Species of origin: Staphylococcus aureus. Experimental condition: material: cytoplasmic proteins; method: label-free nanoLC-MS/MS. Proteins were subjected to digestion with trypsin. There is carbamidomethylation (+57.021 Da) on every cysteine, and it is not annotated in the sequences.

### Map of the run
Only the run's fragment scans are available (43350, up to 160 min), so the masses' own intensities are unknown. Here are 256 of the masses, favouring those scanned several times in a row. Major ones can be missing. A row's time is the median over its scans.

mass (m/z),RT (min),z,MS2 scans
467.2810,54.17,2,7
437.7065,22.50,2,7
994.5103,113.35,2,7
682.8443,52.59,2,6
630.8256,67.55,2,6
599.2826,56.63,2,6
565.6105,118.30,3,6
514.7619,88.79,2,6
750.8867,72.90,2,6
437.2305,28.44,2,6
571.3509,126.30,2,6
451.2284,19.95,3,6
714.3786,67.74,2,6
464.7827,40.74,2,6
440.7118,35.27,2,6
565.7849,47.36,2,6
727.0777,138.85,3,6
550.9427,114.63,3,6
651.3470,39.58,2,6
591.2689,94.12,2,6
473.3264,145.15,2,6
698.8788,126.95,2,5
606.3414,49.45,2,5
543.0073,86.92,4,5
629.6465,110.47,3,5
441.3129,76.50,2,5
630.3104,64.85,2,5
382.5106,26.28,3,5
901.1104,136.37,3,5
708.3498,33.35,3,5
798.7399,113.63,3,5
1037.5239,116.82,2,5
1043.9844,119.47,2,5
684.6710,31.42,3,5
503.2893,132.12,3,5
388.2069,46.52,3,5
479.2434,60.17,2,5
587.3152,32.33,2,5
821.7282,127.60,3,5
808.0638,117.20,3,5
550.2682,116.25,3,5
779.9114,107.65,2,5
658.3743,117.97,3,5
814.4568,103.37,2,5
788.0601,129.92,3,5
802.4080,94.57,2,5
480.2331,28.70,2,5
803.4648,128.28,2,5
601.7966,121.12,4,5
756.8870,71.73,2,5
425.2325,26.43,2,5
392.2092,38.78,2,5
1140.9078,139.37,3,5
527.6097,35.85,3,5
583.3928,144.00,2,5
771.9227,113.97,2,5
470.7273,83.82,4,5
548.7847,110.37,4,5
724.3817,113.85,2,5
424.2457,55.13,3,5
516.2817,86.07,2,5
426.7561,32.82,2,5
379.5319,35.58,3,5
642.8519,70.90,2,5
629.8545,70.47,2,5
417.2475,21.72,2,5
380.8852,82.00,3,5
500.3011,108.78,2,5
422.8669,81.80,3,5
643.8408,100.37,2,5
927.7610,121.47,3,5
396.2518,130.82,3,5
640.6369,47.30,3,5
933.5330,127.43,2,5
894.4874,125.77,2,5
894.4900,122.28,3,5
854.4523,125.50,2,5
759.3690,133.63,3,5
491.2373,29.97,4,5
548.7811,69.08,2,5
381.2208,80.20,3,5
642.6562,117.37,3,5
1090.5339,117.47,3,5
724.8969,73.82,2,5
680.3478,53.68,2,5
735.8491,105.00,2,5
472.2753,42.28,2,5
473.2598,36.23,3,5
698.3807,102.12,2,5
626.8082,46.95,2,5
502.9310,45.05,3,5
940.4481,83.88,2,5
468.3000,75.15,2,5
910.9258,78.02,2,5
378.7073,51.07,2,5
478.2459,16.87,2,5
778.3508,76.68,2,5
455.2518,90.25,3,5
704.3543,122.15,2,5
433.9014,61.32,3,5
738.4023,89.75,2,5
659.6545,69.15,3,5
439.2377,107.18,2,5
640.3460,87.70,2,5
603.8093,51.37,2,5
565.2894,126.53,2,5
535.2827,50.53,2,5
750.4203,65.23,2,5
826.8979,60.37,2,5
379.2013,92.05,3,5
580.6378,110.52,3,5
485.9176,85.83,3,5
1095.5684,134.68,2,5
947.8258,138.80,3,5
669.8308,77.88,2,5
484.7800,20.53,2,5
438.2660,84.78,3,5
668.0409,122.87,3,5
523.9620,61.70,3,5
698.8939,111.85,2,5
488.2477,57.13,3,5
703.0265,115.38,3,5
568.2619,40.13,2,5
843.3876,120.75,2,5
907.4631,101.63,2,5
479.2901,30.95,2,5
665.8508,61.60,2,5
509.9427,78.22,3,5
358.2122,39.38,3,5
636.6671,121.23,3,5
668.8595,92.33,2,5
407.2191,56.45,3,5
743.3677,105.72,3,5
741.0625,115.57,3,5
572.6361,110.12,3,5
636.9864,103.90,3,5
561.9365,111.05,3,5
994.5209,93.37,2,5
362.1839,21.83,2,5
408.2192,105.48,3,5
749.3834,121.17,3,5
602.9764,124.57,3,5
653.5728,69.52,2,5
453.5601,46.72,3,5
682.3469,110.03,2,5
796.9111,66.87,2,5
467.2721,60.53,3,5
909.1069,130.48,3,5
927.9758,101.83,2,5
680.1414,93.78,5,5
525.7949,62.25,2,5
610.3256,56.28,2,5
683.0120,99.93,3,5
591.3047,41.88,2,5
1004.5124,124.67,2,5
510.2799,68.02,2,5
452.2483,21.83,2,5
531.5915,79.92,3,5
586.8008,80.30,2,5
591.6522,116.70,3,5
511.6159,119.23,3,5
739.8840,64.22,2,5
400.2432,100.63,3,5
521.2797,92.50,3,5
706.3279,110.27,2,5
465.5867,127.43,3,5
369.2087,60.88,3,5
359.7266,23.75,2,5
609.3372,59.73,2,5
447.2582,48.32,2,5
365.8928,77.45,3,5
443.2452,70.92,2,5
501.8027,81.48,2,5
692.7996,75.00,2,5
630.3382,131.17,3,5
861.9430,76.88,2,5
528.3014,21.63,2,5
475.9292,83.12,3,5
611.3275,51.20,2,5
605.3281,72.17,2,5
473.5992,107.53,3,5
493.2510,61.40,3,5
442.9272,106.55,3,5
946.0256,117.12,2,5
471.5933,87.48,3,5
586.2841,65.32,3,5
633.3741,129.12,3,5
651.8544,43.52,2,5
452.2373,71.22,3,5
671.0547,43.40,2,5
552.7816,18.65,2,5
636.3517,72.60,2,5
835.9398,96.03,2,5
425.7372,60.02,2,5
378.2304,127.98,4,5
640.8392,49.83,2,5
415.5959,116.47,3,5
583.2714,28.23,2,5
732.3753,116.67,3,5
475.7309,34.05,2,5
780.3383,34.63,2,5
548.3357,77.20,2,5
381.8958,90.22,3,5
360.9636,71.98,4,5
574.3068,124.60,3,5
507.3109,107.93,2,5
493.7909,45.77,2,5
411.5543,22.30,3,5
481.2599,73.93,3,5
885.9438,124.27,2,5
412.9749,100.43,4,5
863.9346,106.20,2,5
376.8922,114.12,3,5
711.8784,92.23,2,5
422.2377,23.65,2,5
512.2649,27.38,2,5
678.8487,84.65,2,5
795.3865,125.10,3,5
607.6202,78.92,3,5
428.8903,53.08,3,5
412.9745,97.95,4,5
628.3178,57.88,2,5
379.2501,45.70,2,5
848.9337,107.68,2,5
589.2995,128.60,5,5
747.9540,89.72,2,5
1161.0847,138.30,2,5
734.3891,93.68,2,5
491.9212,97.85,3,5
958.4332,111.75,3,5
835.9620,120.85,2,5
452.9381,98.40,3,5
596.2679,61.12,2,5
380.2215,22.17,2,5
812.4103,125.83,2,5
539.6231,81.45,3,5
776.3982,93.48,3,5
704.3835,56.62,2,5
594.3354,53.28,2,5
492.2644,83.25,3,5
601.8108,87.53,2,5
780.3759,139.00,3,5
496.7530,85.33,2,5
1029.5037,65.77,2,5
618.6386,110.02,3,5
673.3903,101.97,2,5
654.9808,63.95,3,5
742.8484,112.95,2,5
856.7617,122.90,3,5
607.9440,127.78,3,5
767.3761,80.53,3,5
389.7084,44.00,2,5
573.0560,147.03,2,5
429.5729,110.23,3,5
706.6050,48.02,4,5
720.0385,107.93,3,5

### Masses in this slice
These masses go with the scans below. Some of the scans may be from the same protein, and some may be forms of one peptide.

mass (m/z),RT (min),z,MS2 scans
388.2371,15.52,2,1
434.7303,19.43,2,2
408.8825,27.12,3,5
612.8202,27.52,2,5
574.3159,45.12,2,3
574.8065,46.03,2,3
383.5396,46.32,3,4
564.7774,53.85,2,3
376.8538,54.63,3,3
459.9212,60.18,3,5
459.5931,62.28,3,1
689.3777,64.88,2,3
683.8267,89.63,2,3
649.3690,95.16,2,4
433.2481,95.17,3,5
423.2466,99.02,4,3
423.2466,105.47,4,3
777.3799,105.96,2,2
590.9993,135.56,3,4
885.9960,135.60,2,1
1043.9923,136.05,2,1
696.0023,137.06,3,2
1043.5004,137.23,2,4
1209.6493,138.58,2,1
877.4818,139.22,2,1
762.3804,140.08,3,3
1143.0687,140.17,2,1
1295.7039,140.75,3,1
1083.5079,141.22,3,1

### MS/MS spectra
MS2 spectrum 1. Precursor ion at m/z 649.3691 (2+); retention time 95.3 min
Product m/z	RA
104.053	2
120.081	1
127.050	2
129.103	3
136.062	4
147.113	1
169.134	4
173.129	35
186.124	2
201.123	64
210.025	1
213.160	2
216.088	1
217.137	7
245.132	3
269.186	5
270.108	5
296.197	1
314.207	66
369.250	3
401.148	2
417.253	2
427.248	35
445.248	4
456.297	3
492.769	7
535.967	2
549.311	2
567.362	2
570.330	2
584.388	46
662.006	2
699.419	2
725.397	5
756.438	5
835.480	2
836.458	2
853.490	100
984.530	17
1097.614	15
Top hit: TVLMPGDPLRAK (prob. 0.99)
Source protein: Purine nucleoside phosphorylase DeoD-type (deoD, A0A0H3K0H1)
Fragment annotation: 104.053 imm. M, 129.103 y1-H2O, 147.113 y1, 173.129 a2, 201.123 b2, 213.160 int. VL, 217.137 int. LM-CO, 245.132 int. LM, 270.108 int. PGD, 296.197 b3-H2O, 314.207 b3, 401.148 int. MPGD, 417.253 a4, 427.248 y8(2+), 445.248 b4, 492.769 y9(2+), 549.311 y10(2+), 567.362 y5-NH3, 584.388 y5, 699.419 y6, 756.438 y7, 835.480 y8-H2O, 836.458 y8-NH3, 853.490 y8, 984.530 y9, 1097.614 y10

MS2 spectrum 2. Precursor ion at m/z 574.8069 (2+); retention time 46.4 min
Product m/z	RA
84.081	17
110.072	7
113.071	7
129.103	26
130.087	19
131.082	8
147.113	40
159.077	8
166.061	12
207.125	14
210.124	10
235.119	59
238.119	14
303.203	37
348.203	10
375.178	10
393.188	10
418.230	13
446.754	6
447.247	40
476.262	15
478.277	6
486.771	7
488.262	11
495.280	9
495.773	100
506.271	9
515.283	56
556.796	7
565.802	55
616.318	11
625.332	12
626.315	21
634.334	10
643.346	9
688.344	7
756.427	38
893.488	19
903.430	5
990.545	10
Top hit: GTPHIQPN(+0.98)GVK (prob. 0.99)
Source protein: Purine nucleoside phosphorylase DeoD-type (deoD, A0A0H3K0H1)
Fragment annotation: 84.081 imm. K-NH3, 110.072 imm. H, 129.103 y1-H2O, 130.087 y1-NH3, 131.082 a2, 147.113 y1, 159.077 b2, 207.125 int. PH-CO, 235.119 int. PH, 238.119 b3-H2O, 303.203 y3, 348.203 int. PHI, 375.178 b4-H2O, 393.188 b4, 418.230 y4, 447.247 y8(2+), 476.262 int. PHIQ, 478.277 a5, 488.262 b5-H2O, 495.773 y9(2+), 506.271 b5, 515.283 y5, 565.802 prec-H2O(2+), 616.318 b6-H2O, 626.315 y6-NH3, 634.334 b6, 643.346 y6, 688.344 int. PHIQPN(+0.98), 756.427 y7, 893.488 y8, 903.430 b9, 990.545 y9

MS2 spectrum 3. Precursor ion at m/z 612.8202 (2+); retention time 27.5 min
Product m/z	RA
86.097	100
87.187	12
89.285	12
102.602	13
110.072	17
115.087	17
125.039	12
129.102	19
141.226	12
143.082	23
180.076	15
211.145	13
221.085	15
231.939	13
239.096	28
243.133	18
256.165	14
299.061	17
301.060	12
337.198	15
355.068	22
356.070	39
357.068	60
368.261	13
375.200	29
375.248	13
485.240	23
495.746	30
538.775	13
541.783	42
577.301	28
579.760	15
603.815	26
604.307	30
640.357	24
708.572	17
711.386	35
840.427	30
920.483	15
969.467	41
Top hit: AAIEEAHKNNK (prob. 0.99)
Source protein: 3-hexulose-6-phosphate synthase (SAV0570, Q99W39)
Fragment annotation: 86.097 imm. L/I, 110.072 imm. H, 115.087 a2, 129.102 y1-H2O, 143.082 b2, 243.133 int. IE, 256.165 b3, 337.198 int. AHK, 375.200 y3, 485.240 y8(2+), 541.783 y9(2+), 577.301 y10(2+), 603.815 prec-H2O(2+), 604.307 prec-NH3(2+), 640.357 y5, 711.386 y6, 840.427 y7, 969.467 y8

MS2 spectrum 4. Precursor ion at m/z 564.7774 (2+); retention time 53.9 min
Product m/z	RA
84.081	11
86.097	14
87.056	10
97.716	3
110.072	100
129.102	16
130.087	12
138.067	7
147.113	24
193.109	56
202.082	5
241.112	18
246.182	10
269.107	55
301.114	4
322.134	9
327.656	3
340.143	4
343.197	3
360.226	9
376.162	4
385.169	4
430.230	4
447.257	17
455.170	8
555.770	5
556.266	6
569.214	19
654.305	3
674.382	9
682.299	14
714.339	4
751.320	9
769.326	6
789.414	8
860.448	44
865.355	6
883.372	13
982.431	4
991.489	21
Top hit: HMADNISNVK (prob. 0.99)
Source protein: 3-hexulose-6-phosphate synthase (SAV0570, Q99W39)
Fragment annotation: 84.081 imm. K-NH3, 86.097 imm. L/I, 87.056 imm. N, 110.072 imm. H, 129.102 y1-H2O, 130.087 y1-NH3, 147.113 y1, 202.082 int. SN, 241.112 a2, 246.182 y2, 269.107 b2, 301.114 int. ADN, 322.134 b3-H2O, 340.143 b3, 343.197 y3-NH3, 360.226 y3, 376.162 b7-H2O(2+), 385.169 b7(2+), 430.230 y4-NH3, 447.257 y4, 455.170 b4, 555.770 prec-H2O(2+), 556.266 prec-NH3(2+), 569.214 b5, 654.305 a6, 674.382 y6, 682.299 b6, 751.320 b7-H2O, 769.326 b7, 789.414 y7, 860.448 y8, 865.355 b8-H2O, 883.372 b8, 991.489 y9

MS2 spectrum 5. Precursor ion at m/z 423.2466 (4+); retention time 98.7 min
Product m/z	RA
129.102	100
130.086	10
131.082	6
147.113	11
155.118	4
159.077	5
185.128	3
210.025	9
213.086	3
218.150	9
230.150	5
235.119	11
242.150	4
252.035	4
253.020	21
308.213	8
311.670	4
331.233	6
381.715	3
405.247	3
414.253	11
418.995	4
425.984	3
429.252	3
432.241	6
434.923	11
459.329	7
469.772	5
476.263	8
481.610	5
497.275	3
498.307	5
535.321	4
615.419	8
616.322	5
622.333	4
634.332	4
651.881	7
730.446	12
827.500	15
Top hit: TKGTPHIQPN(+0.98)GVKIAK (prob. 0.99)
Source protein: Purine nucleoside phosphorylase DeoD-type (deoD, A0A0H3K0H1)
Fragment annotation: 129.102 y1-H2O, 130.086 y1-NH3, 131.082 int. GT-CO, 147.113 y1, 159.077 int. GT, 185.128 int. IA, 213.086 int. PN(+0.98), 218.150 y2, 230.150 b2, 235.119 int. PH, 242.150 int. IQ, 308.213 y6(2+), 311.670 b6(2+), 331.233 y3, 414.253 y8(2+), 418.995 prec-NH3(4+), 432.241 b8(2+), 434.923 y12(3+), 459.329 y4, 469.772 y9-NH3(2+), 476.263 int. PHIQ, 497.275 int. PN(+0.98)GVK, 615.419 y6, 616.322 b12(2+), 622.333 b6, 651.881 y12(2+), 730.446 y7, 827.500 y8

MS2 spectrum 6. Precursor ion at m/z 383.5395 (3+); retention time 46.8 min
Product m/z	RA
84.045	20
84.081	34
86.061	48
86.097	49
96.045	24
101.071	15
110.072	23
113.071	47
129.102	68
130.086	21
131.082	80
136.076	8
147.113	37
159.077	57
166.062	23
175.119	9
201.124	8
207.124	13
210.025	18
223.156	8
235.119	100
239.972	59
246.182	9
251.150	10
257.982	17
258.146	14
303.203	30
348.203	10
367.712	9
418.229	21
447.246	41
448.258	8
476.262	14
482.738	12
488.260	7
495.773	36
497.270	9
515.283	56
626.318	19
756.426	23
Same neutral mass as scan 2, in a different charge state and at about the same time. The peaks in common include scan 2's b2, y1, y3, y4, y5, y7, y8(2+) and y9(2+).
Top hit: GTPHIQPN(+0.98)GVK (prob. 0.99)
Source protein: Purine nucleoside phosphorylase DeoD-type (deoD, A0A0H3K0H1)
Fragment annotation: 84.045 imm. Q-NH3, 84.081 imm. K-NH3, 86.097 imm. L/I, 101.071 imm. Q, 110.072 imm. H, 129.102 y1-H2O, 130.086 y1-NH3, 131.082 a2, 147.113 y1, 159.077 b2, 207.124 int. PH-CO, 223.156 int. HI-CO, 235.119 int. PH, 246.182 y2, 251.150 int. HI, 258.146 y5(2+), 303.203 y3, 348.203 int. PHI, 418.229 y4, 447.246 y8(2+), 476.262 int. PHIQ, 488.260 b5-H2O, 495.773 y9(2+), 515.283 y5, 626.318 y6-NH3, 756.426 y7

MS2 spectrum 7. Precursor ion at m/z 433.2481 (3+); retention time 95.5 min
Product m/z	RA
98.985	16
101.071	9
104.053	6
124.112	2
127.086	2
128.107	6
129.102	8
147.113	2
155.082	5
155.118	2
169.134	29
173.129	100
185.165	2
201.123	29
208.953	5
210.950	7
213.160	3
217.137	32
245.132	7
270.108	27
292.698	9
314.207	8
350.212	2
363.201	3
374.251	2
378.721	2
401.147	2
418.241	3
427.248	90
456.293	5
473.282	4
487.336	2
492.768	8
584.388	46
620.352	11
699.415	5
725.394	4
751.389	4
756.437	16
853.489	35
The same neutral mass as scan 1, at another charge and at about the same time. The peaks in common include that scan's b3, y1, y5, y6, y7, y8, y8(2+) and y9(2+).
Top hit: TVLMPGDPLRAK (prob. 0.99)
Source protein: Purine nucleoside phosphorylase DeoD-type (deoD, A0A0H3K0H1)
Fragment annotation: 104.053 imm. M, 127.086 int. PG-CO, 129.102 y1-H2O, 147.113 y1, 155.082 int. PG, 173.129 a2, 185.165 int. VL-CO, 201.123 b2, 213.160 int. VL, 217.137 int. LM-CO, 245.132 int. LM, 270.108 int. PGD, 292.698 y5(2+), 314.207 b3, 350.212 y6(2+), 374.251 y3, 378.721 y7(2+), 401.147 int. MPGD, 418.241 y8-H2O(2+), 427.248 y8(2+), 487.336 y4, 492.768 y9(2+), 584.388 y5, 699.415 y6, 756.437 y7, 853.489 y8

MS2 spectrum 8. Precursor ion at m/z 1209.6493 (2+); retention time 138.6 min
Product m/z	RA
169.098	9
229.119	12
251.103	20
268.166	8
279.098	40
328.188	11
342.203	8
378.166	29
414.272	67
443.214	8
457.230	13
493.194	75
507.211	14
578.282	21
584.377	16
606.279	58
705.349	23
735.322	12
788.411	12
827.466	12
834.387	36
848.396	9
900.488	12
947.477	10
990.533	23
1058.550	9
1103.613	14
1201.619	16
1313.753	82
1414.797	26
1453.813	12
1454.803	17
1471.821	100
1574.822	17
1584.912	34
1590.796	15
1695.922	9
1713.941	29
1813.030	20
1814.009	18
Top hit: DYVDIVEIGTPIIYNEGLPAVK (prob. 0.99)
Source protein: 3-hexulose-6-phosphate synthase (SAV0570, Q99W39)
Fragment annotation: 169.098 int. PA, 229.119 int. DI, 251.103 a2, 268.166 int. GLP, 279.098 b2, 328.188 int. VDI, 342.203 int. IVE, 378.166 b3, 414.272 y4, 457.230 int. DIVE, 493.194 b4, 578.282 a5, 584.377 y6, 606.279 b5, 705.349 b6, 827.466 y8, 834.387 b7, 947.477 b8, 990.533 y9, 1103.613 y10, 1313.753 y12, 1414.797 y13, 1453.813 y14-H2O, 1454.803 y14-NH3, 1471.821 y14, 1584.912 y15, 1695.922 y16-H2O, 1713.941 y16, 1813.030 y17

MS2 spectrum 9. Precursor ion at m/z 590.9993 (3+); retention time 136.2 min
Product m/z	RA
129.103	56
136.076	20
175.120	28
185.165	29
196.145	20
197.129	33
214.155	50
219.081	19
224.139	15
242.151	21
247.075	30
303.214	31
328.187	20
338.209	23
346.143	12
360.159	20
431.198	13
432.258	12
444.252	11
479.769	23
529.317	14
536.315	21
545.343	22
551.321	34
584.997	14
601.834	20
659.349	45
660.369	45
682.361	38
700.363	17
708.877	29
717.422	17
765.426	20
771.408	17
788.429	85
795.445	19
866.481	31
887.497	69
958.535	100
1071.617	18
Top hit: QLLVDMIAVQDLEKR (prob. 0.99)
Source protein: 3-hexulose-6-phosphate synthase (SAV0570, Q99W39)
Fragment annotation: 175.120 y1, 214.155 a2, 219.081 int. DM-CO, 224.139 b2-H2O, 242.151 b2, 247.075 int. DM, 303.214 y2, 328.187 int. LVD, 338.209 b3-NH3, 346.143 int. VDM, 360.159 int. DMI, 431.198 int. DMIA, 432.258 y3, 444.252 y7(2+), 479.769 y8(2+), 536.315 y9(2+), 545.343 y4, 551.321 b5-H2O, 584.997 prec-H2O(3+), 601.834 y10(2+), 659.349 y11(2+), 660.369 y5, 682.361 b6-H2O, 708.877 y12(2+), 765.426 y13(2+), 771.408 y6-NH3, 788.429 y6, 795.445 b7-H2O, 866.481 b8-H2O, 887.497 y7, 958.535 y8, 1071.617 y9

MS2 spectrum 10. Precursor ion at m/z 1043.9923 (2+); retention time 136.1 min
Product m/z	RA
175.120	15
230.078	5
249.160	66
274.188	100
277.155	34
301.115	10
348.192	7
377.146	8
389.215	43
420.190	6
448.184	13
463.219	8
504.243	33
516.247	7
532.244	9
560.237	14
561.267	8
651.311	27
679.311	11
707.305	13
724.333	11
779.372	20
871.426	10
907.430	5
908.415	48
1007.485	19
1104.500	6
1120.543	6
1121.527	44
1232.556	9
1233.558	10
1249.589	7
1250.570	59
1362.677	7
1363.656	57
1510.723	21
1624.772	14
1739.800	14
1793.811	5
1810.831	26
Top hit: YIADNFLENVEQFN(+0.98)DVR (prob. 0.99)
Source protein: Purine nucleoside phosphorylase DeoD-type (deoD, A0A0H3K0H1)
Fragment annotation: 175.120 y1, 230.078 int. DN, 249.160 a2, 274.188 y2, 277.155 b2, 301.115 int. ADN, 348.192 b3, 377.146 int. DNF, 389.215 y3, 448.184 int. ADNF, 463.219 b4, 504.243 y4, 560.237 b5-NH3, 561.267 y9(2+), 651.311 y5, 707.305 b6-NH3, 724.333 b6, 779.372 y6, 908.415 y7, 1007.485 y8, 1104.500 y9-NH3, 1121.527 y9, 1232.556 y10-H2O, 1233.558 y10-H2O 13C, 1250.570 y10, 1363.656 y11, 1510.723 y12, 1624.772 y13, 1739.800 y14, 1793.811 y15-NH3, 1810.831 y15

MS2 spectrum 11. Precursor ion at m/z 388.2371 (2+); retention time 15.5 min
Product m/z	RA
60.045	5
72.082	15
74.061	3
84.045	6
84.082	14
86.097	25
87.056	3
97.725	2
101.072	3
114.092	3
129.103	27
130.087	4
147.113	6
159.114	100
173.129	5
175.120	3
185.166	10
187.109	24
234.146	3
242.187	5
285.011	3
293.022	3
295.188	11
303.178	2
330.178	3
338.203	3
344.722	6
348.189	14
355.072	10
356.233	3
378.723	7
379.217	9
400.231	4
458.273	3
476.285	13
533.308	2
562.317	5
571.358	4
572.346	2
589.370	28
Top hit: SVIKNSK (prob. 0.99)
Source protein: 3-hexulose-6-phosphate synthase (SAV0570, Q99W39)
Fragment annotation: 60.045 a1, 72.082 imm. V, 84.082 imm. K-NH3, 86.097 imm. L/I, 87.056 imm. N, 129.103 y1-H2O, 130.087 y1-NH3, 147.113 y1, 159.114 a2, 187.109 b2, 234.146 y2, 242.187 int. IK, 295.188 y5(2+), 330.178 y3-H2O, 344.722 y6(2+), 348.189 y3, 356.233 int. IKN, 458.273 y4-H2O, 476.285 y4, 571.358 y5-H2O, 572.346 y5-NH3, 589.370 y5

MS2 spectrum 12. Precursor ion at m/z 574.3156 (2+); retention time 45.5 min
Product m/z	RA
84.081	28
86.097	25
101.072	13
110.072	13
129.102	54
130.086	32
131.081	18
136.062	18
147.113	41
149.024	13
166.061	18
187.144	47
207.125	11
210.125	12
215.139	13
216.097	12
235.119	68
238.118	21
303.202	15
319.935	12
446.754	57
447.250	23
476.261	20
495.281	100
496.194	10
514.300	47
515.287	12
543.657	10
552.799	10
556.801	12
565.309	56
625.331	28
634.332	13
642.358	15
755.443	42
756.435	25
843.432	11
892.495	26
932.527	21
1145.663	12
Compared with scan 6, the neutral mass is about 0.98 Da lighter. Recurring here: that scan's y1 and y3. Moved by the same mass, divided by the ion's charge: scan 6's y5 to 514.300, y7 to 755.443, y8(2+) to 446.754, y9(2+) to 495.281.
Top hit: GTPHIQPNGVK (prob. 0.99)
Source protein: Purine nucleoside phosphorylase DeoD-type (deoD, A0A0H3K0H1)
Fragment annotation: 84.081 imm. K-NH3, 86.097 imm. L/I, 101.072 imm. Q, 110.072 imm. H, 129.102 y1-H2O, 130.086 y1-NH3, 131.081 a2, 147.113 y1, 207.125 int. PH-CO, 235.119 int. PH, 238.118 b3-H2O, 303.202 y3, 446.754 y8(2+), 476.261 int. PHIQ, 495.281 y9(2+), 514.300 y5, 565.309 prec-H2O(2+), 625.331 y6-NH3, 634.332 b6, 642.358 y6, 755.443 y7, 892.495 y8

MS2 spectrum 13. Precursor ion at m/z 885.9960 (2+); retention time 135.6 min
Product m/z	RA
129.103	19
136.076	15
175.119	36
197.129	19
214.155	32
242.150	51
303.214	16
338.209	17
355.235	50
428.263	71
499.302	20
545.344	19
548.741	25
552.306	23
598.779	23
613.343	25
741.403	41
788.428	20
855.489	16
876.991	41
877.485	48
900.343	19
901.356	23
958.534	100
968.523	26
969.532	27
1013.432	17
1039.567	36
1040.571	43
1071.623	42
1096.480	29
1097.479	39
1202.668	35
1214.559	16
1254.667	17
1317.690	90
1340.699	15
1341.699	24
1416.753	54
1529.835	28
The same neutral mass as scan 9, in a different charge state. The peaks in common include scan 9's b2, y1, y2, y4, y6, y8 and y9.
Top hit: QLLVDMIAVQDLEKR (prob. 0.99)
Source protein: 3-hexulose-6-phosphate synthase (SAV0570, Q99W39)
Fragment annotation: 175.119 y1, 214.155 a2, 242.150 b2, 303.214 y2, 338.209 b3-NH3, 355.235 b3, 545.344 y4, 552.306 b5-NH3, 788.428 y6, 876.991 prec-H2O(2+), 877.485 prec-NH3(2+), 958.534 y8, 1071.623 y9, 1202.668 y10, 1317.690 y11, 1416.753 y12, 1529.835 y13
Likely co-fragmented peptide: DSVHSGMDALTVVSDVANIQNAPGVR/3 at m/z 884.77, with 428.263 y4, 499.302 y5, 613.343 y6, 741.403 y7, 968.523 y9, 1013.432 b10, 1039.567 y10, 1340.699 y13

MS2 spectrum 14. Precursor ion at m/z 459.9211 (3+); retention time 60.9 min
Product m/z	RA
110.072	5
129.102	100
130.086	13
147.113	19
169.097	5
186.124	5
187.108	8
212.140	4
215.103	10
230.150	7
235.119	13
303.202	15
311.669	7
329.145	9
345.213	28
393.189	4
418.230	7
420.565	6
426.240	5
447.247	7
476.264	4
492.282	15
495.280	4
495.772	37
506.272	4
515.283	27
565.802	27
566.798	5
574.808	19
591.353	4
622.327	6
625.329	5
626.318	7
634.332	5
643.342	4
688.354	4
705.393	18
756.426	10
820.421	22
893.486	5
Compared with scan 2, this peptide measures about 229.14 Da heavier. Recurring here: that scan's y3, y4, y5, y6, y7, y8, y8(2+) and y9(2+). Shifted by that mass: scan 2's b4 to 622.327 (b6 here).
Top hit: TKGTPHIQPN(+0.98)GVK (prob. 0.99)
Source protein: Purine nucleoside phosphorylase DeoD-type (deoD, A0A0H3K0H1)
Fragment annotation: 110.072 imm. H, 129.102 y1-H2O, 130.086 y1-NH3, 147.113 y1, 186.124 int. KG, 212.140 b2-H2O, 230.150 b2, 235.119 int. PH, 303.202 y3, 311.669 b6(2+), 393.189 int. GTPH, 418.230 y4, 426.240 y12(3+), 447.247 y8(2+), 476.264 int. PHIQ, 495.772 y9(2+), 515.283 y5, 565.802 y11-H2O(2+), 574.808 y11(2+), 622.327 b6, 626.318 y6-NH3, 643.342 y6, 756.426 y7, 893.486 y8

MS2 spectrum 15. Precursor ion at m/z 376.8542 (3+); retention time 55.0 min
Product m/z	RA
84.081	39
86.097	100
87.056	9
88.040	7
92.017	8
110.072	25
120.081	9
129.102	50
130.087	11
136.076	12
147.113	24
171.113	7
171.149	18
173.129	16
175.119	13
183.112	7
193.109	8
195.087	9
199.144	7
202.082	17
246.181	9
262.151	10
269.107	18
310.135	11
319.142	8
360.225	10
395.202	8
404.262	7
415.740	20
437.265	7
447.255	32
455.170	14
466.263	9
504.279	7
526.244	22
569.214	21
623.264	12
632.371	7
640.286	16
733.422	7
Same neutral mass as scan 4, at another charge. The peaks in common include scan 4's b2, b4, b5, y1, y2, y3 and y4.
Top hit: HMADNISNVK (prob. 0.99)
Source protein: 3-hexulose-6-phosphate synthase (SAV0570, Q99W39)
Fragment annotation: 84.081 imm. K-NH3, 86.097 imm. L/I, 87.056 imm. N, 88.040 imm. D, 110.072 imm. H, 129.102 y1-H2O, 130.087 y1-NH3, 147.113 y1, 202.082 int. SN, 246.181 y2, 269.107 b2, 360.225 y3, 447.255 y4, 455.170 b4, 569.214 b5

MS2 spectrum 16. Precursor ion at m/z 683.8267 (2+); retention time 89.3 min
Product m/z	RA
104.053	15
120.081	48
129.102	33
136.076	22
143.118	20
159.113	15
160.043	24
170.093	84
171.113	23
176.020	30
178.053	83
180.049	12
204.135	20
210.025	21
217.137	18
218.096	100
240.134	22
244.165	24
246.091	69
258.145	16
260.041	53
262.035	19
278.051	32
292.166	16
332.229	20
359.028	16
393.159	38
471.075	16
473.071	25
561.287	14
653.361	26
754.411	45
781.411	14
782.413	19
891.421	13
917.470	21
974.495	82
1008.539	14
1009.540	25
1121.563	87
Top hit: NMFGYTGTYKGK (prob. 0.99)
Source protein: Purine nucleoside phosphorylase DeoD-type (deoD, A0A0H3K0H1)
Fragment annotation: 104.053 imm. M, 120.081 imm. F, 129.102 y1-H2O, 136.076 imm. Y, 204.135 y2, 218.096 a2, 246.091 b2, 292.166 int. YK, 332.229 y3, 393.159 b3, 561.287 y10(2+), 653.361 y6, 754.411 y7, 917.470 y8, 974.495 y9, 1121.563 y10

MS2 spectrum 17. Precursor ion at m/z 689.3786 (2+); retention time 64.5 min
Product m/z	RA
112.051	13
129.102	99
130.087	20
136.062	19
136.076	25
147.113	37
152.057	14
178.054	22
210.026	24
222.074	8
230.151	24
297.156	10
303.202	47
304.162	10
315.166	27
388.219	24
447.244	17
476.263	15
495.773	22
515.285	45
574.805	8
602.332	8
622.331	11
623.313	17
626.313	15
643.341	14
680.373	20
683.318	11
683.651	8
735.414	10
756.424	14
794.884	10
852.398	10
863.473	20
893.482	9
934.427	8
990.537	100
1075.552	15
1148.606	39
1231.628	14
The same neutral mass as scan 14, in a different charge state, but 4 min later. Shared peaks include that scan's y3, y5, y6, y7, y8, y8(2+), y9(2+) and y11(2+).
Top hit: TKGTPHIQPN(+0.98)GVK (prob. 0.99)
Source protein: Purine nucleoside phosphorylase DeoD-type (deoD, A0A0H3K0H1)
Fragment annotation: 129.102 y1-H2O, 130.087 y1-NH3, 147.113 y1, 230.151 b2, 303.202 y3, 388.219 b4, 447.244 y8(2+), 476.263 int. PHIQ, 495.773 y9(2+), 515.285 y5, 574.805 y11(2+), 622.331 b6, 626.313 y6-NH3, 643.341 y6, 680.373 prec-H2O(2+), 735.414 b7, 756.424 y7, 863.473 b8, 893.482 y8, 990.537 y9, 1075.552 b10, 1148.606 y11

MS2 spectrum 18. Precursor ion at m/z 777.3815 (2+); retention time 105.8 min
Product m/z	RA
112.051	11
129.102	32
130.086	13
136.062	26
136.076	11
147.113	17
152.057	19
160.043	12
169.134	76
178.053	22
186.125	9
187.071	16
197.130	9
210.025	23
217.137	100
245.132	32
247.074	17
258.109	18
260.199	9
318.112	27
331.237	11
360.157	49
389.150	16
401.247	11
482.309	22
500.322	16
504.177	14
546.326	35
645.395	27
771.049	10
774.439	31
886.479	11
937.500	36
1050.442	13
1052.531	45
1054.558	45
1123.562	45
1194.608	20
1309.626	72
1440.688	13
Top hit: IMDAADYEVSQAIK (prob. 0.99)
Source protein: 3-hexulose-6-phosphate synthase (SAV0570, Q99W39)
Fragment annotation: 129.102 y1-H2O, 130.086 y1-NH3, 136.076 imm. Y, 147.113 y1, 187.071 int. DA, 217.137 a2, 245.132 b2, 247.074 int. MD, 258.109 int. DAA, 260.199 y2, 318.112 int. MDA, 331.237 y3, 360.157 b3, 389.150 int. MDAA, 546.326 y5, 645.395 y6, 774.439 y7, 937.500 y8, 1052.531 y9, 1123.562 y10, 1194.608 y11, 1309.626 y12, 1440.688 y13

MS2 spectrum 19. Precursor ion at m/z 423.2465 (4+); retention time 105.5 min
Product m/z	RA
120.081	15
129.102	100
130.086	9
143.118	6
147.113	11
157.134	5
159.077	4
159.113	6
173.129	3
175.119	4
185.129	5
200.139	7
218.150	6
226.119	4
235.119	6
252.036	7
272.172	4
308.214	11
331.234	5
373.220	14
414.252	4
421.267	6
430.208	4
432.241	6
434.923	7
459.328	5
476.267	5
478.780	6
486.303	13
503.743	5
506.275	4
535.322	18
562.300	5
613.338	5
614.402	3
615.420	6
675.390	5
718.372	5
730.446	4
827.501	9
Same precursor as scan 5, but 7 min later. Shared peaks include that scan's y3, y4, y6, y6(2+), y7, y8, y8(2+) and y12(3+).
Top hit: TKGTPHIQPN(+0.98)GVKIAK (prob. 0.99)
Source protein: Purine nucleoside phosphorylase DeoD-type (deoD, A0A0H3K0H1)
Fragment annotation: 129.102 y1-H2O, 130.086 y1-NH3, 147.113 y1, 200.139 y2-H2O, 218.150 y2, 308.214 y6(2+), 331.234 y3, 414.252 y8(2+), 432.241 b8(2+), 434.923 y12(3+), 459.328 y4, 615.420 y6, 730.446 y7, 827.501 y8

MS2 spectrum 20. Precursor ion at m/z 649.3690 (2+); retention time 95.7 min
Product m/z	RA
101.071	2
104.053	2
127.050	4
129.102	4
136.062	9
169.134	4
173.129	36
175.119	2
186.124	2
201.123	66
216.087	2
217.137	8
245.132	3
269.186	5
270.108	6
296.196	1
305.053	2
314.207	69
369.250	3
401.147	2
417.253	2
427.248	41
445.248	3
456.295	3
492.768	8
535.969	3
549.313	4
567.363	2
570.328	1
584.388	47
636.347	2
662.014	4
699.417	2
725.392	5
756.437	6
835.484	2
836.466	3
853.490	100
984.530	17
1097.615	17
Same precursor as scan 1 and at about the same time. The peaks in common include scan 1's y6, y7, y8, y8(2+), y9, y9(2+), y10 and y10(2+).
Top hit: TVLMPGDPLRAK (prob. 0.99)
Source protein: Purine nucleoside phosphorylase DeoD-type (deoD, A0A0H3K0H1)
Fragment annotation: 104.053 imm. M, 129.102 y1-H2O, 173.129 a2, 201.123 b2, 217.137 int. LM-CO, 245.132 int. LM, 270.108 int. PGD, 296.196 b3-H2O, 314.207 b3, 401.147 int. MPGD, 417.253 a4, 427.248 y8(2+), 445.248 b4, 492.768 y9(2+), 549.313 y10(2+), 567.363 y5-NH3, 584.388 y5, 636.347 int. PGDPLR, 699.417 y6, 756.437 y7, 835.484 y8-H2O, 836.466 y8-NH3, 853.490 y8, 984.530 y9, 1097.615 y10

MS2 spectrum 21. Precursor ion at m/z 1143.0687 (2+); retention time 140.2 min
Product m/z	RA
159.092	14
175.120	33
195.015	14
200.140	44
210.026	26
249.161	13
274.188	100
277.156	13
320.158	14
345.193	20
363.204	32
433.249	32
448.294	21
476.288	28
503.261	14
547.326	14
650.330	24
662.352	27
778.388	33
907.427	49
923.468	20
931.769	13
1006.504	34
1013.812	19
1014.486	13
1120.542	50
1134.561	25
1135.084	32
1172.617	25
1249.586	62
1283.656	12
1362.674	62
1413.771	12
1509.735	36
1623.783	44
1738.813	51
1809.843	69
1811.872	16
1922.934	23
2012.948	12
Top hit: AKYIADNFLENVEQFNDVR (prob. 0.99)
Source protein: Purine nucleoside phosphorylase DeoD-type (deoD, A0A0H3K0H1)
Fragment annotation: 175.120 y1, 200.140 b2, 249.161 int. YI-CO, 274.188 y2, 277.156 int. YI, 345.193 b3-H2O, 363.204 b3, 448.294 a4, 476.288 b4, 503.261 y4, 547.326 b5, 650.330 y5, 662.352 b6, 778.388 y6, 907.427 y7, 923.468 b8, 1006.504 y8, 1120.542 y9, 1134.561 prec-NH3(2+), 1249.586 y10, 1362.674 y11, 1509.735 y12, 1623.783 y13, 1738.813 y14, 1809.843 y15, 1922.934 y16

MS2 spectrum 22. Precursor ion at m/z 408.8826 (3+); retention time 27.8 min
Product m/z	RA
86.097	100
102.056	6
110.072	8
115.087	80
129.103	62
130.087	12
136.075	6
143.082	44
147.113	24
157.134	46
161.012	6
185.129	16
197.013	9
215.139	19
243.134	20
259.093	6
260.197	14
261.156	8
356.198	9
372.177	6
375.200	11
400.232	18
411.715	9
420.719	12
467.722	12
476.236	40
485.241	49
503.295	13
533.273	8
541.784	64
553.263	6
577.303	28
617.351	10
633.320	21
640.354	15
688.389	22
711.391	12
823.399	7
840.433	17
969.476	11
The same neutral mass as scan 3, at another charge and at about the same time. Shared peaks include scan 3's y3, y5, y6, y7, y8, y8(2+), y9(2+) and y10(2+).
Top hit: AAIEEAHKNNK (prob. 0.99)
Source protein: 3-hexulose-6-phosphate synthase (SAV0570, Q99W39)
Fragment annotation: 86.097 imm. L/I, 102.056 imm. E, 110.072 imm. H, 115.087 a2, 129.103 y1-H2O, 130.087 y1-NH3, 143.082 b2, 147.113 y1, 157.134 int. AI-CO, 185.129 int. AI, 215.139 int. IE-CO, 243.134 int. IE, 259.093 int. EE, 261.156 y2, 356.198 y6(2+), 372.177 int. IEE, 375.200 y3, 411.715 y7-H2O(2+), 420.719 y7(2+), 476.236 y8-H2O(2+), 485.241 y8(2+), 503.295 y4, 533.273 y9-NH3(2+), 541.784 y9(2+), 577.303 y10(2+), 640.354 y5, 711.391 y6, 823.399 y7-NH3, 840.433 y7, 969.476 y8

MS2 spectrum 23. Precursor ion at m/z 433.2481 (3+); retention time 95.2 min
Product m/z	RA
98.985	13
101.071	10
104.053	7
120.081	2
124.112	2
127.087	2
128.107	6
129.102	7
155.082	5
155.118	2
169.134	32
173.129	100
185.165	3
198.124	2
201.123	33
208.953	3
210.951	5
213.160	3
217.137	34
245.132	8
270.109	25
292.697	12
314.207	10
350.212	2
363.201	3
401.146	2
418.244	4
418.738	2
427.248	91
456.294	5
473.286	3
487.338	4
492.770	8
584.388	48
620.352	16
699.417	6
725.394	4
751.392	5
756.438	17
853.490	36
The same precursor as scan 7 and at about the same time. Recurring here: that scan's y5, y5(2+), y6, y6(2+), y7, y8, y8(2+) and y9(2+).
Top hit: TVLMPGDPLRAK (prob. 0.99)
Source protein: Purine nucleoside phosphorylase DeoD-type (deoD, A0A0H3K0H1)
Fragment annotation: 104.053 imm. M, 127.087 int. PG-CO, 129.102 y1-H2O, 155.082 int. PG, 173.129 a2, 185.165 int. VL-CO, 201.123 b2, 213.160 int. VL, 217.137 int. LM-CO, 245.132 int. LM, 270.109 int. PGD, 292.697 y5(2+), 314.207 b3, 350.212 y6(2+), 401.146 int. MPGD, 418.244 y8-H2O(2+), 418.738 y8-NH3(2+), 427.248 y8(2+), 487.338 y4, 492.770 y9(2+), 584.388 y5, 699.417 y6, 756.438 y7, 853.490 y8

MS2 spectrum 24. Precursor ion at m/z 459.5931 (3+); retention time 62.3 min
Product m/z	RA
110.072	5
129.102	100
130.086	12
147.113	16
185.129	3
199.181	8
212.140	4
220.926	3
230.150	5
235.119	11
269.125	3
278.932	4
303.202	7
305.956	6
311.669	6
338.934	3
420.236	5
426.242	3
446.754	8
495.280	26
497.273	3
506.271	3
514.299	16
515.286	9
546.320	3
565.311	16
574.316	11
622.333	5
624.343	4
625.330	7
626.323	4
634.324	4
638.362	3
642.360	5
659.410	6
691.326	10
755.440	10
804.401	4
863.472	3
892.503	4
Against scan 14, this peptide measures about 0.98 Da lighter. Shared peaks include scan 14's b2, b6, b6(2+), y1 and y3. Moved by the same mass, divided by the ion's charge: scan 14's y5 to 514.299, y6 to 642.360, y7 to 755.440, y8 to 892.503, y8(2+) to 446.754.
Top hit: TKGTPHIQPNGVK (prob. 0.99)
Source protein: Purine nucleoside phosphorylase DeoD-type (deoD, A0A0H3K0H1)
Fragment annotation: 110.072 imm. H, 129.102 y1-H2O, 130.086 y1-NH3, 147.113 y1, 212.140 b2-H2O, 230.150 b2, 235.119 int. PH, 269.125 int. PNG, 303.202 y3, 311.669 b6(2+), 446.754 y8(2+), 495.280 y9(2+), 497.273 y5-NH3, 514.299 y5, 565.311 y11-H2O(2+), 574.316 y11(2+), 622.333 b6, 625.330 y6-NH3, 638.362 y12(2+), 642.360 y6, 755.440 y7, 863.472 b8, 892.503 y8

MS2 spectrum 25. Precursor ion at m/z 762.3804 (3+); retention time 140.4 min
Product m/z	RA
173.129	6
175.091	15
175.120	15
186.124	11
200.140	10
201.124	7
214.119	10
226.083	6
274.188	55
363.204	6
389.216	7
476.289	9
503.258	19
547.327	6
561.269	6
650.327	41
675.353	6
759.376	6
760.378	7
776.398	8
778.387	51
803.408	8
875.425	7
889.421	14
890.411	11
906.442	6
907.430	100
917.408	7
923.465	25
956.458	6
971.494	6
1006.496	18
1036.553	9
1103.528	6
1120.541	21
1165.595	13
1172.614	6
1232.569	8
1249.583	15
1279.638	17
Same neutral mass as scan 21, at another charge and at about the same time. Shared peaks include that scan's y2, y4, y5, y6, y7, y8, y9 and y10.
Top hit: AKYIADNFLENVEQFNDVR (prob. 0.99)
Source protein: Purine nucleoside phosphorylase DeoD-type (deoD, A0A0H3K0H1)
Fragment annotation: 175.120 y1, 186.124 int. NV-CO, 200.140 b2, 214.119 int. NV, 274.188 y2, 363.204 b3, 389.216 y3, 476.289 b4, 503.258 y4, 547.327 b5, 650.327 y5, 759.376 b7-NH3, 760.378 y6-H2O, 776.398 b7, 778.387 y6, 889.421 y7-H2O, 890.411 y7-NH3, 906.442 b8-NH3, 907.430 y7, 923.465 b8, 1006.496 y8, 1036.553 b9, 1120.541 y9, 1165.595 b10, 1232.569 y10-NH3, 1249.583 y10, 1279.638 b11

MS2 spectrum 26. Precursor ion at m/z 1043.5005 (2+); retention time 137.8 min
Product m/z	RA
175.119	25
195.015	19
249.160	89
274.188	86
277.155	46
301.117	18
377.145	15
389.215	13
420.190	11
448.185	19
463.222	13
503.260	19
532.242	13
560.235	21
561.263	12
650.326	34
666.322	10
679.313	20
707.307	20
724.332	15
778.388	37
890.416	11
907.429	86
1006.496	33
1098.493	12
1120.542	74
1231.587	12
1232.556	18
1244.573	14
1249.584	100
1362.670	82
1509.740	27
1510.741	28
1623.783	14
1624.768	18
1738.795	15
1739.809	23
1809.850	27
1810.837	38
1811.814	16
Relative to scan 10, this peptide measures about 0.98 Da lighter. The peaks in common include scan 10's b2, b4, b6, y1, y2 and y3. Moved by the same mass: scan 10's y4 to 503.260, y5 to 650.326, y6 to 778.388, y7 to 907.429, y8 to 1006.496.
Top hit: YIADNFLENVEQFNDVR (prob. 0.99)
Source protein: Purine nucleoside phosphorylase DeoD-type (deoD, A0A0H3K0H1)
Fragment annotation: 175.119 y1, 249.160 a2, 274.188 y2, 277.155 b2, 301.117 int. ADN, 377.145 int. DNF, 389.215 y3, 448.185 int. ADNF, 463.222 b4, 503.260 y4, 560.235 b5-NH3, 650.326 y5, 707.307 b6-NH3, 724.332 b6, 778.388 y6, 907.429 y7, 1006.496 y8, 1120.542 y9, 1232.556 y10-NH3, 1249.584 y10, 1362.670 y11, 1509.740 y12, 1510.741 y12 13C, 1623.783 y13, 1738.795 y14, 1739.809 y14 13C, 1809.850 y15

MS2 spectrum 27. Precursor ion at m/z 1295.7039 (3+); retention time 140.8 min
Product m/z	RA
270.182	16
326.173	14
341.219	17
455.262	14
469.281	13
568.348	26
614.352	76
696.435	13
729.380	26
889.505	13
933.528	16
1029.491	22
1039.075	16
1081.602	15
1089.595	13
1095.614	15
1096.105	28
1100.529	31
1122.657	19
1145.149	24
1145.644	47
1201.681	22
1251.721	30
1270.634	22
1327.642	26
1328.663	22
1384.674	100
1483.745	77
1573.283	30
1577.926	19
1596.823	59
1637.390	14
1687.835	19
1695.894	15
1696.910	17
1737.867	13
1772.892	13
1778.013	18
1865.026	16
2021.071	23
Top hit: VAVAGGIKPDTIKDIVAESPDLVIVGGGIANADDPVEAAK (prob. 0.99)
Source protein: 3-hexulose-6-phosphate synthase (SAV0570, Q99W39)
Fragment annotation: 270.182 b3, 326.173 int. PDL, 341.219 b4, 455.262 b6, 568.348 b7, 614.352 y6, 696.435 b8, 729.380 y7, 889.505 b18(2+), 1029.491 y10, 1039.075 b21(2+), 1095.614 b22(2+), 1100.529 y11, 1122.657 b12, 1145.149 b23(2+), 1145.644 b23(2+) 13C, 1201.681 b24(2+), 1270.634 y13, 1327.642 y14, 1384.674 y15, 1483.745 y16, 1577.926 b16, 1596.823 y17, 1695.894 y18, 1696.910 y18 13C, 1778.013 b18, 1865.026 b19, 2021.071 y21

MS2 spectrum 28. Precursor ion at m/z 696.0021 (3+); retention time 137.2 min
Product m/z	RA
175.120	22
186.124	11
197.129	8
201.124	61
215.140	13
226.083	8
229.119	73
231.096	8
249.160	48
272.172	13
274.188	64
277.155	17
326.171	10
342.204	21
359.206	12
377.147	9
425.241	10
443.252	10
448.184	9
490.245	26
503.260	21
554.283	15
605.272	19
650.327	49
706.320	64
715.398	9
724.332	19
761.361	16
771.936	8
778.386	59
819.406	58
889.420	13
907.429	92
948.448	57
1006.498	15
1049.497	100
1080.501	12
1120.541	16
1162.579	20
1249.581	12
The same neutral mass as scan 26, at another charge. Shared peaks include that scan's y2, y4, y5, y6, y7, y8, y9 and y10.
Top hit: YIADNFLENVEQFNDVR (prob. 0.99)
Source protein: Purine nucleoside phosphorylase DeoD-type (deoD, A0A0H3K0H1)
Fragment annotation: 175.120 y1, 201.124 int. VE-CO, 229.119 int. VE, 249.160 a2, 274.188 y2, 277.155 b2, 377.147 int. DNF, 448.184 int. ADNF, 503.260 y4, 650.327 y5, 706.320 b6-H2O, 724.332 b6, 761.361 y6-NH3, 778.386 y6, 819.406 b7-H2O, 889.420 y7-H2O, 907.429 y7, 948.448 b8-H2O, 1006.498 y8, 1080.501 b9, 1120.541 y9, 1249.581 y10

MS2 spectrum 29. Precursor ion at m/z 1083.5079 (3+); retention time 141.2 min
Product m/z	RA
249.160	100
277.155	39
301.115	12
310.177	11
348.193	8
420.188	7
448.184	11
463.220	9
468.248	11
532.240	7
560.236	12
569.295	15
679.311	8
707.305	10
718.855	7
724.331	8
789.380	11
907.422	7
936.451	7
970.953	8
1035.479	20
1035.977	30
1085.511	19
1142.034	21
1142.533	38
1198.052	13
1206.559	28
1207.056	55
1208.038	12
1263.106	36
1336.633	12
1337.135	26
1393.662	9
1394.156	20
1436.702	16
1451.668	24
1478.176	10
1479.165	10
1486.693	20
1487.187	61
Relative to scan 26, this peptide measures about 1162.52 Da heavier. The peaks in common include that scan's b2, b4 and b6. Moved by the same mass: scan 26's y2 to 1436.702 (y12 here).
Top hit: YIADNFLENVEQFNDVRNMFGYTGTYK (prob. 0.99)
Source protein: Purine nucleoside phosphorylase DeoD-type (deoD, A0A0H3K0H1)
Fragment annotation: 249.160 a2, 277.155 b2, 301.115 int. ADN, 310.177 y2, 348.193 b3, 448.184 int. ADNF, 463.220 b4, 468.248 y4, 560.236 b5-NH3, 569.295 y5, 707.305 b6-NH3, 718.855 y12(2+), 724.331 b6, 789.380 y7, 936.451 y8, 970.953 y16(2+), 1035.479 y17(2+), 1035.977 y17(2+) 13C, 1142.034 y19(2+), 1142.533 y19(2+) 13C, 1198.052 y20-NH3(2+), 1206.559 y20(2+), 1207.056 y20(2+) 13C, 1263.106 y21(2+), 1336.633 y22(2+), 1337.135 y22(2+) 13C, 1393.662 y23(2+), 1394.156 y23(2+) 13C, 1436.702 y12, 1478.176 y25-NH3(2+), 1486.693 y25(2+), 1487.187 y25(2+) 13C

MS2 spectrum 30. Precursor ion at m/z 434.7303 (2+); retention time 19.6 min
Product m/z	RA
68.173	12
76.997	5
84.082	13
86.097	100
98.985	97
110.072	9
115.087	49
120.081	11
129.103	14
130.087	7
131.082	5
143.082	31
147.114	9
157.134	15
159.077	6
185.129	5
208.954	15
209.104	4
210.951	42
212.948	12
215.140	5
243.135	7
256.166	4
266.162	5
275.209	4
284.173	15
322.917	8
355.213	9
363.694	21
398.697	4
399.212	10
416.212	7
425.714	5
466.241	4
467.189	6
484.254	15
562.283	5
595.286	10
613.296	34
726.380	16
Against scan 3, this peptide measures about 356.18 Da lighter. Shared peaks include that scan's b2 and b3. Moved by the same mass, divided by the ion's charge: that scan's y5 to 284.173 (y2 here), y6 to 355.213 (y3 here), y7 to 484.254 (y4 here), y8 to 613.296 (y5 here), y9(2+) to 363.694 (y6(2+) here).
Top hit: AAIEEAHK (prob. 0.99)
Source protein: 3-hexulose-6-phosphate synthase (SAV0570, Q99W39)
Fragment annotation: 84.082 imm. K-NH3, 86.097 imm. L/I, 110.072 imm. H, 115.087 a2, 129.103 y1-H2O, 130.087 y1-NH3, 143.082 b2, 147.114 y1, 157.134 int. AI-CO, 185.129 int. AI, 209.104 int. AH, 215.140 int. IE-CO, 243.135 int. IE, 256.166 b3, 266.162 y2-H2O, 284.173 y2, 355.213 y3, 363.694 y6(2+), 399.212 y7(2+), 466.241 y4-H2O, 467.189 int. EEAH, 484.254 y4, 595.286 y5-H2O, 613.296 y5, 726.380 y6

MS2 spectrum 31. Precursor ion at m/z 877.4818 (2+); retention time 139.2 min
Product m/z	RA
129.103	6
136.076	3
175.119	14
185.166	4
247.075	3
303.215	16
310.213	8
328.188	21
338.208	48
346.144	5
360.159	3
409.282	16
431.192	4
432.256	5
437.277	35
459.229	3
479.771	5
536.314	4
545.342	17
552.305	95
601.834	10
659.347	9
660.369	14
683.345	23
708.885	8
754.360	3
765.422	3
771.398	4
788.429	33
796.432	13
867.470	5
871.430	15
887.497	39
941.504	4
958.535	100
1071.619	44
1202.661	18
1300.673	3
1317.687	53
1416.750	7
Against scan 9, this peptide measures about 17.03 Da lighter. Shared peaks include scan 9's y8, y8(2+), y9, y9(2+), y10(2+), y11(2+), y12(2+) and y13(2+).
Top hit: (-17.03)-QLLVDMIAVQDLEKR (prob. 0.99)
Source protein: 3-hexulose-6-phosphate synthase (SAV0570, Q99W39)
Fragment annotation: 175.119 y1, 247.075 int. DM, 303.215 y2, 310.213 a3, 328.188 int. LVD, 338.208 b3, 346.144 int. VDM, 360.159 int. DMI, 409.282 a4, 432.256 y3, 437.277 b4, 459.229 int. LVDM, 479.771 y8(2+), 536.314 y9(2+), 545.342 y4, 552.305 b5, 601.834 y10(2+), 659.347 y11(2+), 660.369 y5, 683.345 b6, 708.885 y12(2+), 765.422 y13(2+), 771.398 y6-NH3, 788.429 y6, 796.432 b7, 867.470 b8, 887.497 y7, 941.504 y8-NH3, 958.535 y8, 1071.619 y9, 1202.661 y10, 1317.687 y11, 1416.750 y12

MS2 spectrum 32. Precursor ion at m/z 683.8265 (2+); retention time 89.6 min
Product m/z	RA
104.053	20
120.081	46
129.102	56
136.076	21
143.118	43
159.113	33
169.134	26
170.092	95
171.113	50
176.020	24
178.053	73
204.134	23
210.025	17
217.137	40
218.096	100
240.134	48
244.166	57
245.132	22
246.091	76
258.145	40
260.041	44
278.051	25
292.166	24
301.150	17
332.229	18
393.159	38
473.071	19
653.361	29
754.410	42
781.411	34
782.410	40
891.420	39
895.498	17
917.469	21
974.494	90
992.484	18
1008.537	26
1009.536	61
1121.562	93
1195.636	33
Same precursor as scan 16 and at about the same time. Shared peaks include that scan's b3, y2, y3, y6, y7, y8, y9 and y10.
Top hit: NMFGYTGTYKGK (prob. 0.99)
Source protein: Purine nucleoside phosphorylase DeoD-type (deoD, A0A0H3K0H1)
Fragment annotation: 104.053 imm. M, 120.081 imm. F, 129.102 y1-H2O, 136.076 imm. Y, 204.134 y2, 218.096 a2, 246.091 b2, 332.229 y3, 393.159 b3, 653.361 y6, 754.410 y7, 917.469 y8, 974.494 y9, 1121.562 y10

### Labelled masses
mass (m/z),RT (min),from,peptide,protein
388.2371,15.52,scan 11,SVIKNSK,SAV0570
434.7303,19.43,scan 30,AAIEEAHK,SAV0570
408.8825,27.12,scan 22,AAIEEAHKNNK,SAV0570
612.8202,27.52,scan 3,AAIEEAHKNNK,SAV0570
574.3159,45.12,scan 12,GTPHIQPNGVK,deoD
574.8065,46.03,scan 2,GTPHIQPN(+0.98)GVK,deoD
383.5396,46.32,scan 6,GTPHIQPN(+0.98)GVK,deoD
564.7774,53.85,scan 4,HMADNISNVK,SAV0570
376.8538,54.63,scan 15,HMADNISNVK,SAV0570
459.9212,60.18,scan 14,TKGTPHIQPN(+0.98)GVK,deoD
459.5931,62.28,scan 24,TKGTPHIQPNGVK,deoD
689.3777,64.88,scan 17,TKGTPHIQPN(+0.98)GVK,deoD
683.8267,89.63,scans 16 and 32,NMFGYTGTYKGK,deoD
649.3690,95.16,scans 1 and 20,TVLMPGDPLRAK,deoD
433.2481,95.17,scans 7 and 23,TVLMPGDPLRAK,deoD
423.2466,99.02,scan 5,TKGTPHIQPN(+0.98)GVKIAK,deoD
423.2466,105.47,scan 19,TKGTPHIQPN(+0.98)GVKIAK,deoD
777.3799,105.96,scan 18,IMDAADYEVSQAIK,SAV0570
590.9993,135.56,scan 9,QLLVDMIAVQDLEKR,SAV0570
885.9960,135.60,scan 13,QLLVDMIAVQDLEKR,SAV0570
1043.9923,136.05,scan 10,YIADNFLENVEQFN(+0.98)DVR,deoD
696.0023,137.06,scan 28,YIADNFLENVEQFNDVR,deoD
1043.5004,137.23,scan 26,YIADNFLENVEQFNDVR,deoD
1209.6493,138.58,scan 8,DYVDIVEIGTPIIYNEGLPAVK,SAV0570
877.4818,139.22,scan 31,(-17.03)-QLLVDMIAVQDLEKR,SAV0570
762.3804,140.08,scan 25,AKYIADNFLENVEQFNDVR,deoD
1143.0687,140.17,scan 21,AKYIADNFLENVEQFNDVR,deoD
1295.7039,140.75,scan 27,VAVAGGIKPDTIKDIVAESPDLVIVGGGIANADDPVEAAK,SAV0570
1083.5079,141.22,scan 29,YIADNFLENVEQFNDVRNMFGYTGTYK,deoD

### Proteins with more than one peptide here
- Scans 1, 2, 5, 6, 7, 10, 12, 14, 16, 17, 19, 20, 21, 23, 24, 25, 26, 28, 29 and 32: 8 peptides of Purine nucleoside phosphorylase DeoD-type (deoD, A0A0H3K0H1). These scans cover residues 2-58 of its 236 residues.
- Scans 3, 4, 8, 9, 11, 13, 15, 18, 22, 27, 30 and 31: 8 peptides of 3-hexulose-6-phosphate synthase (SAV0570, Q99W39). These scans cover residues 24-55, 62-75, 94-119 and 155-201 of its 210 residues.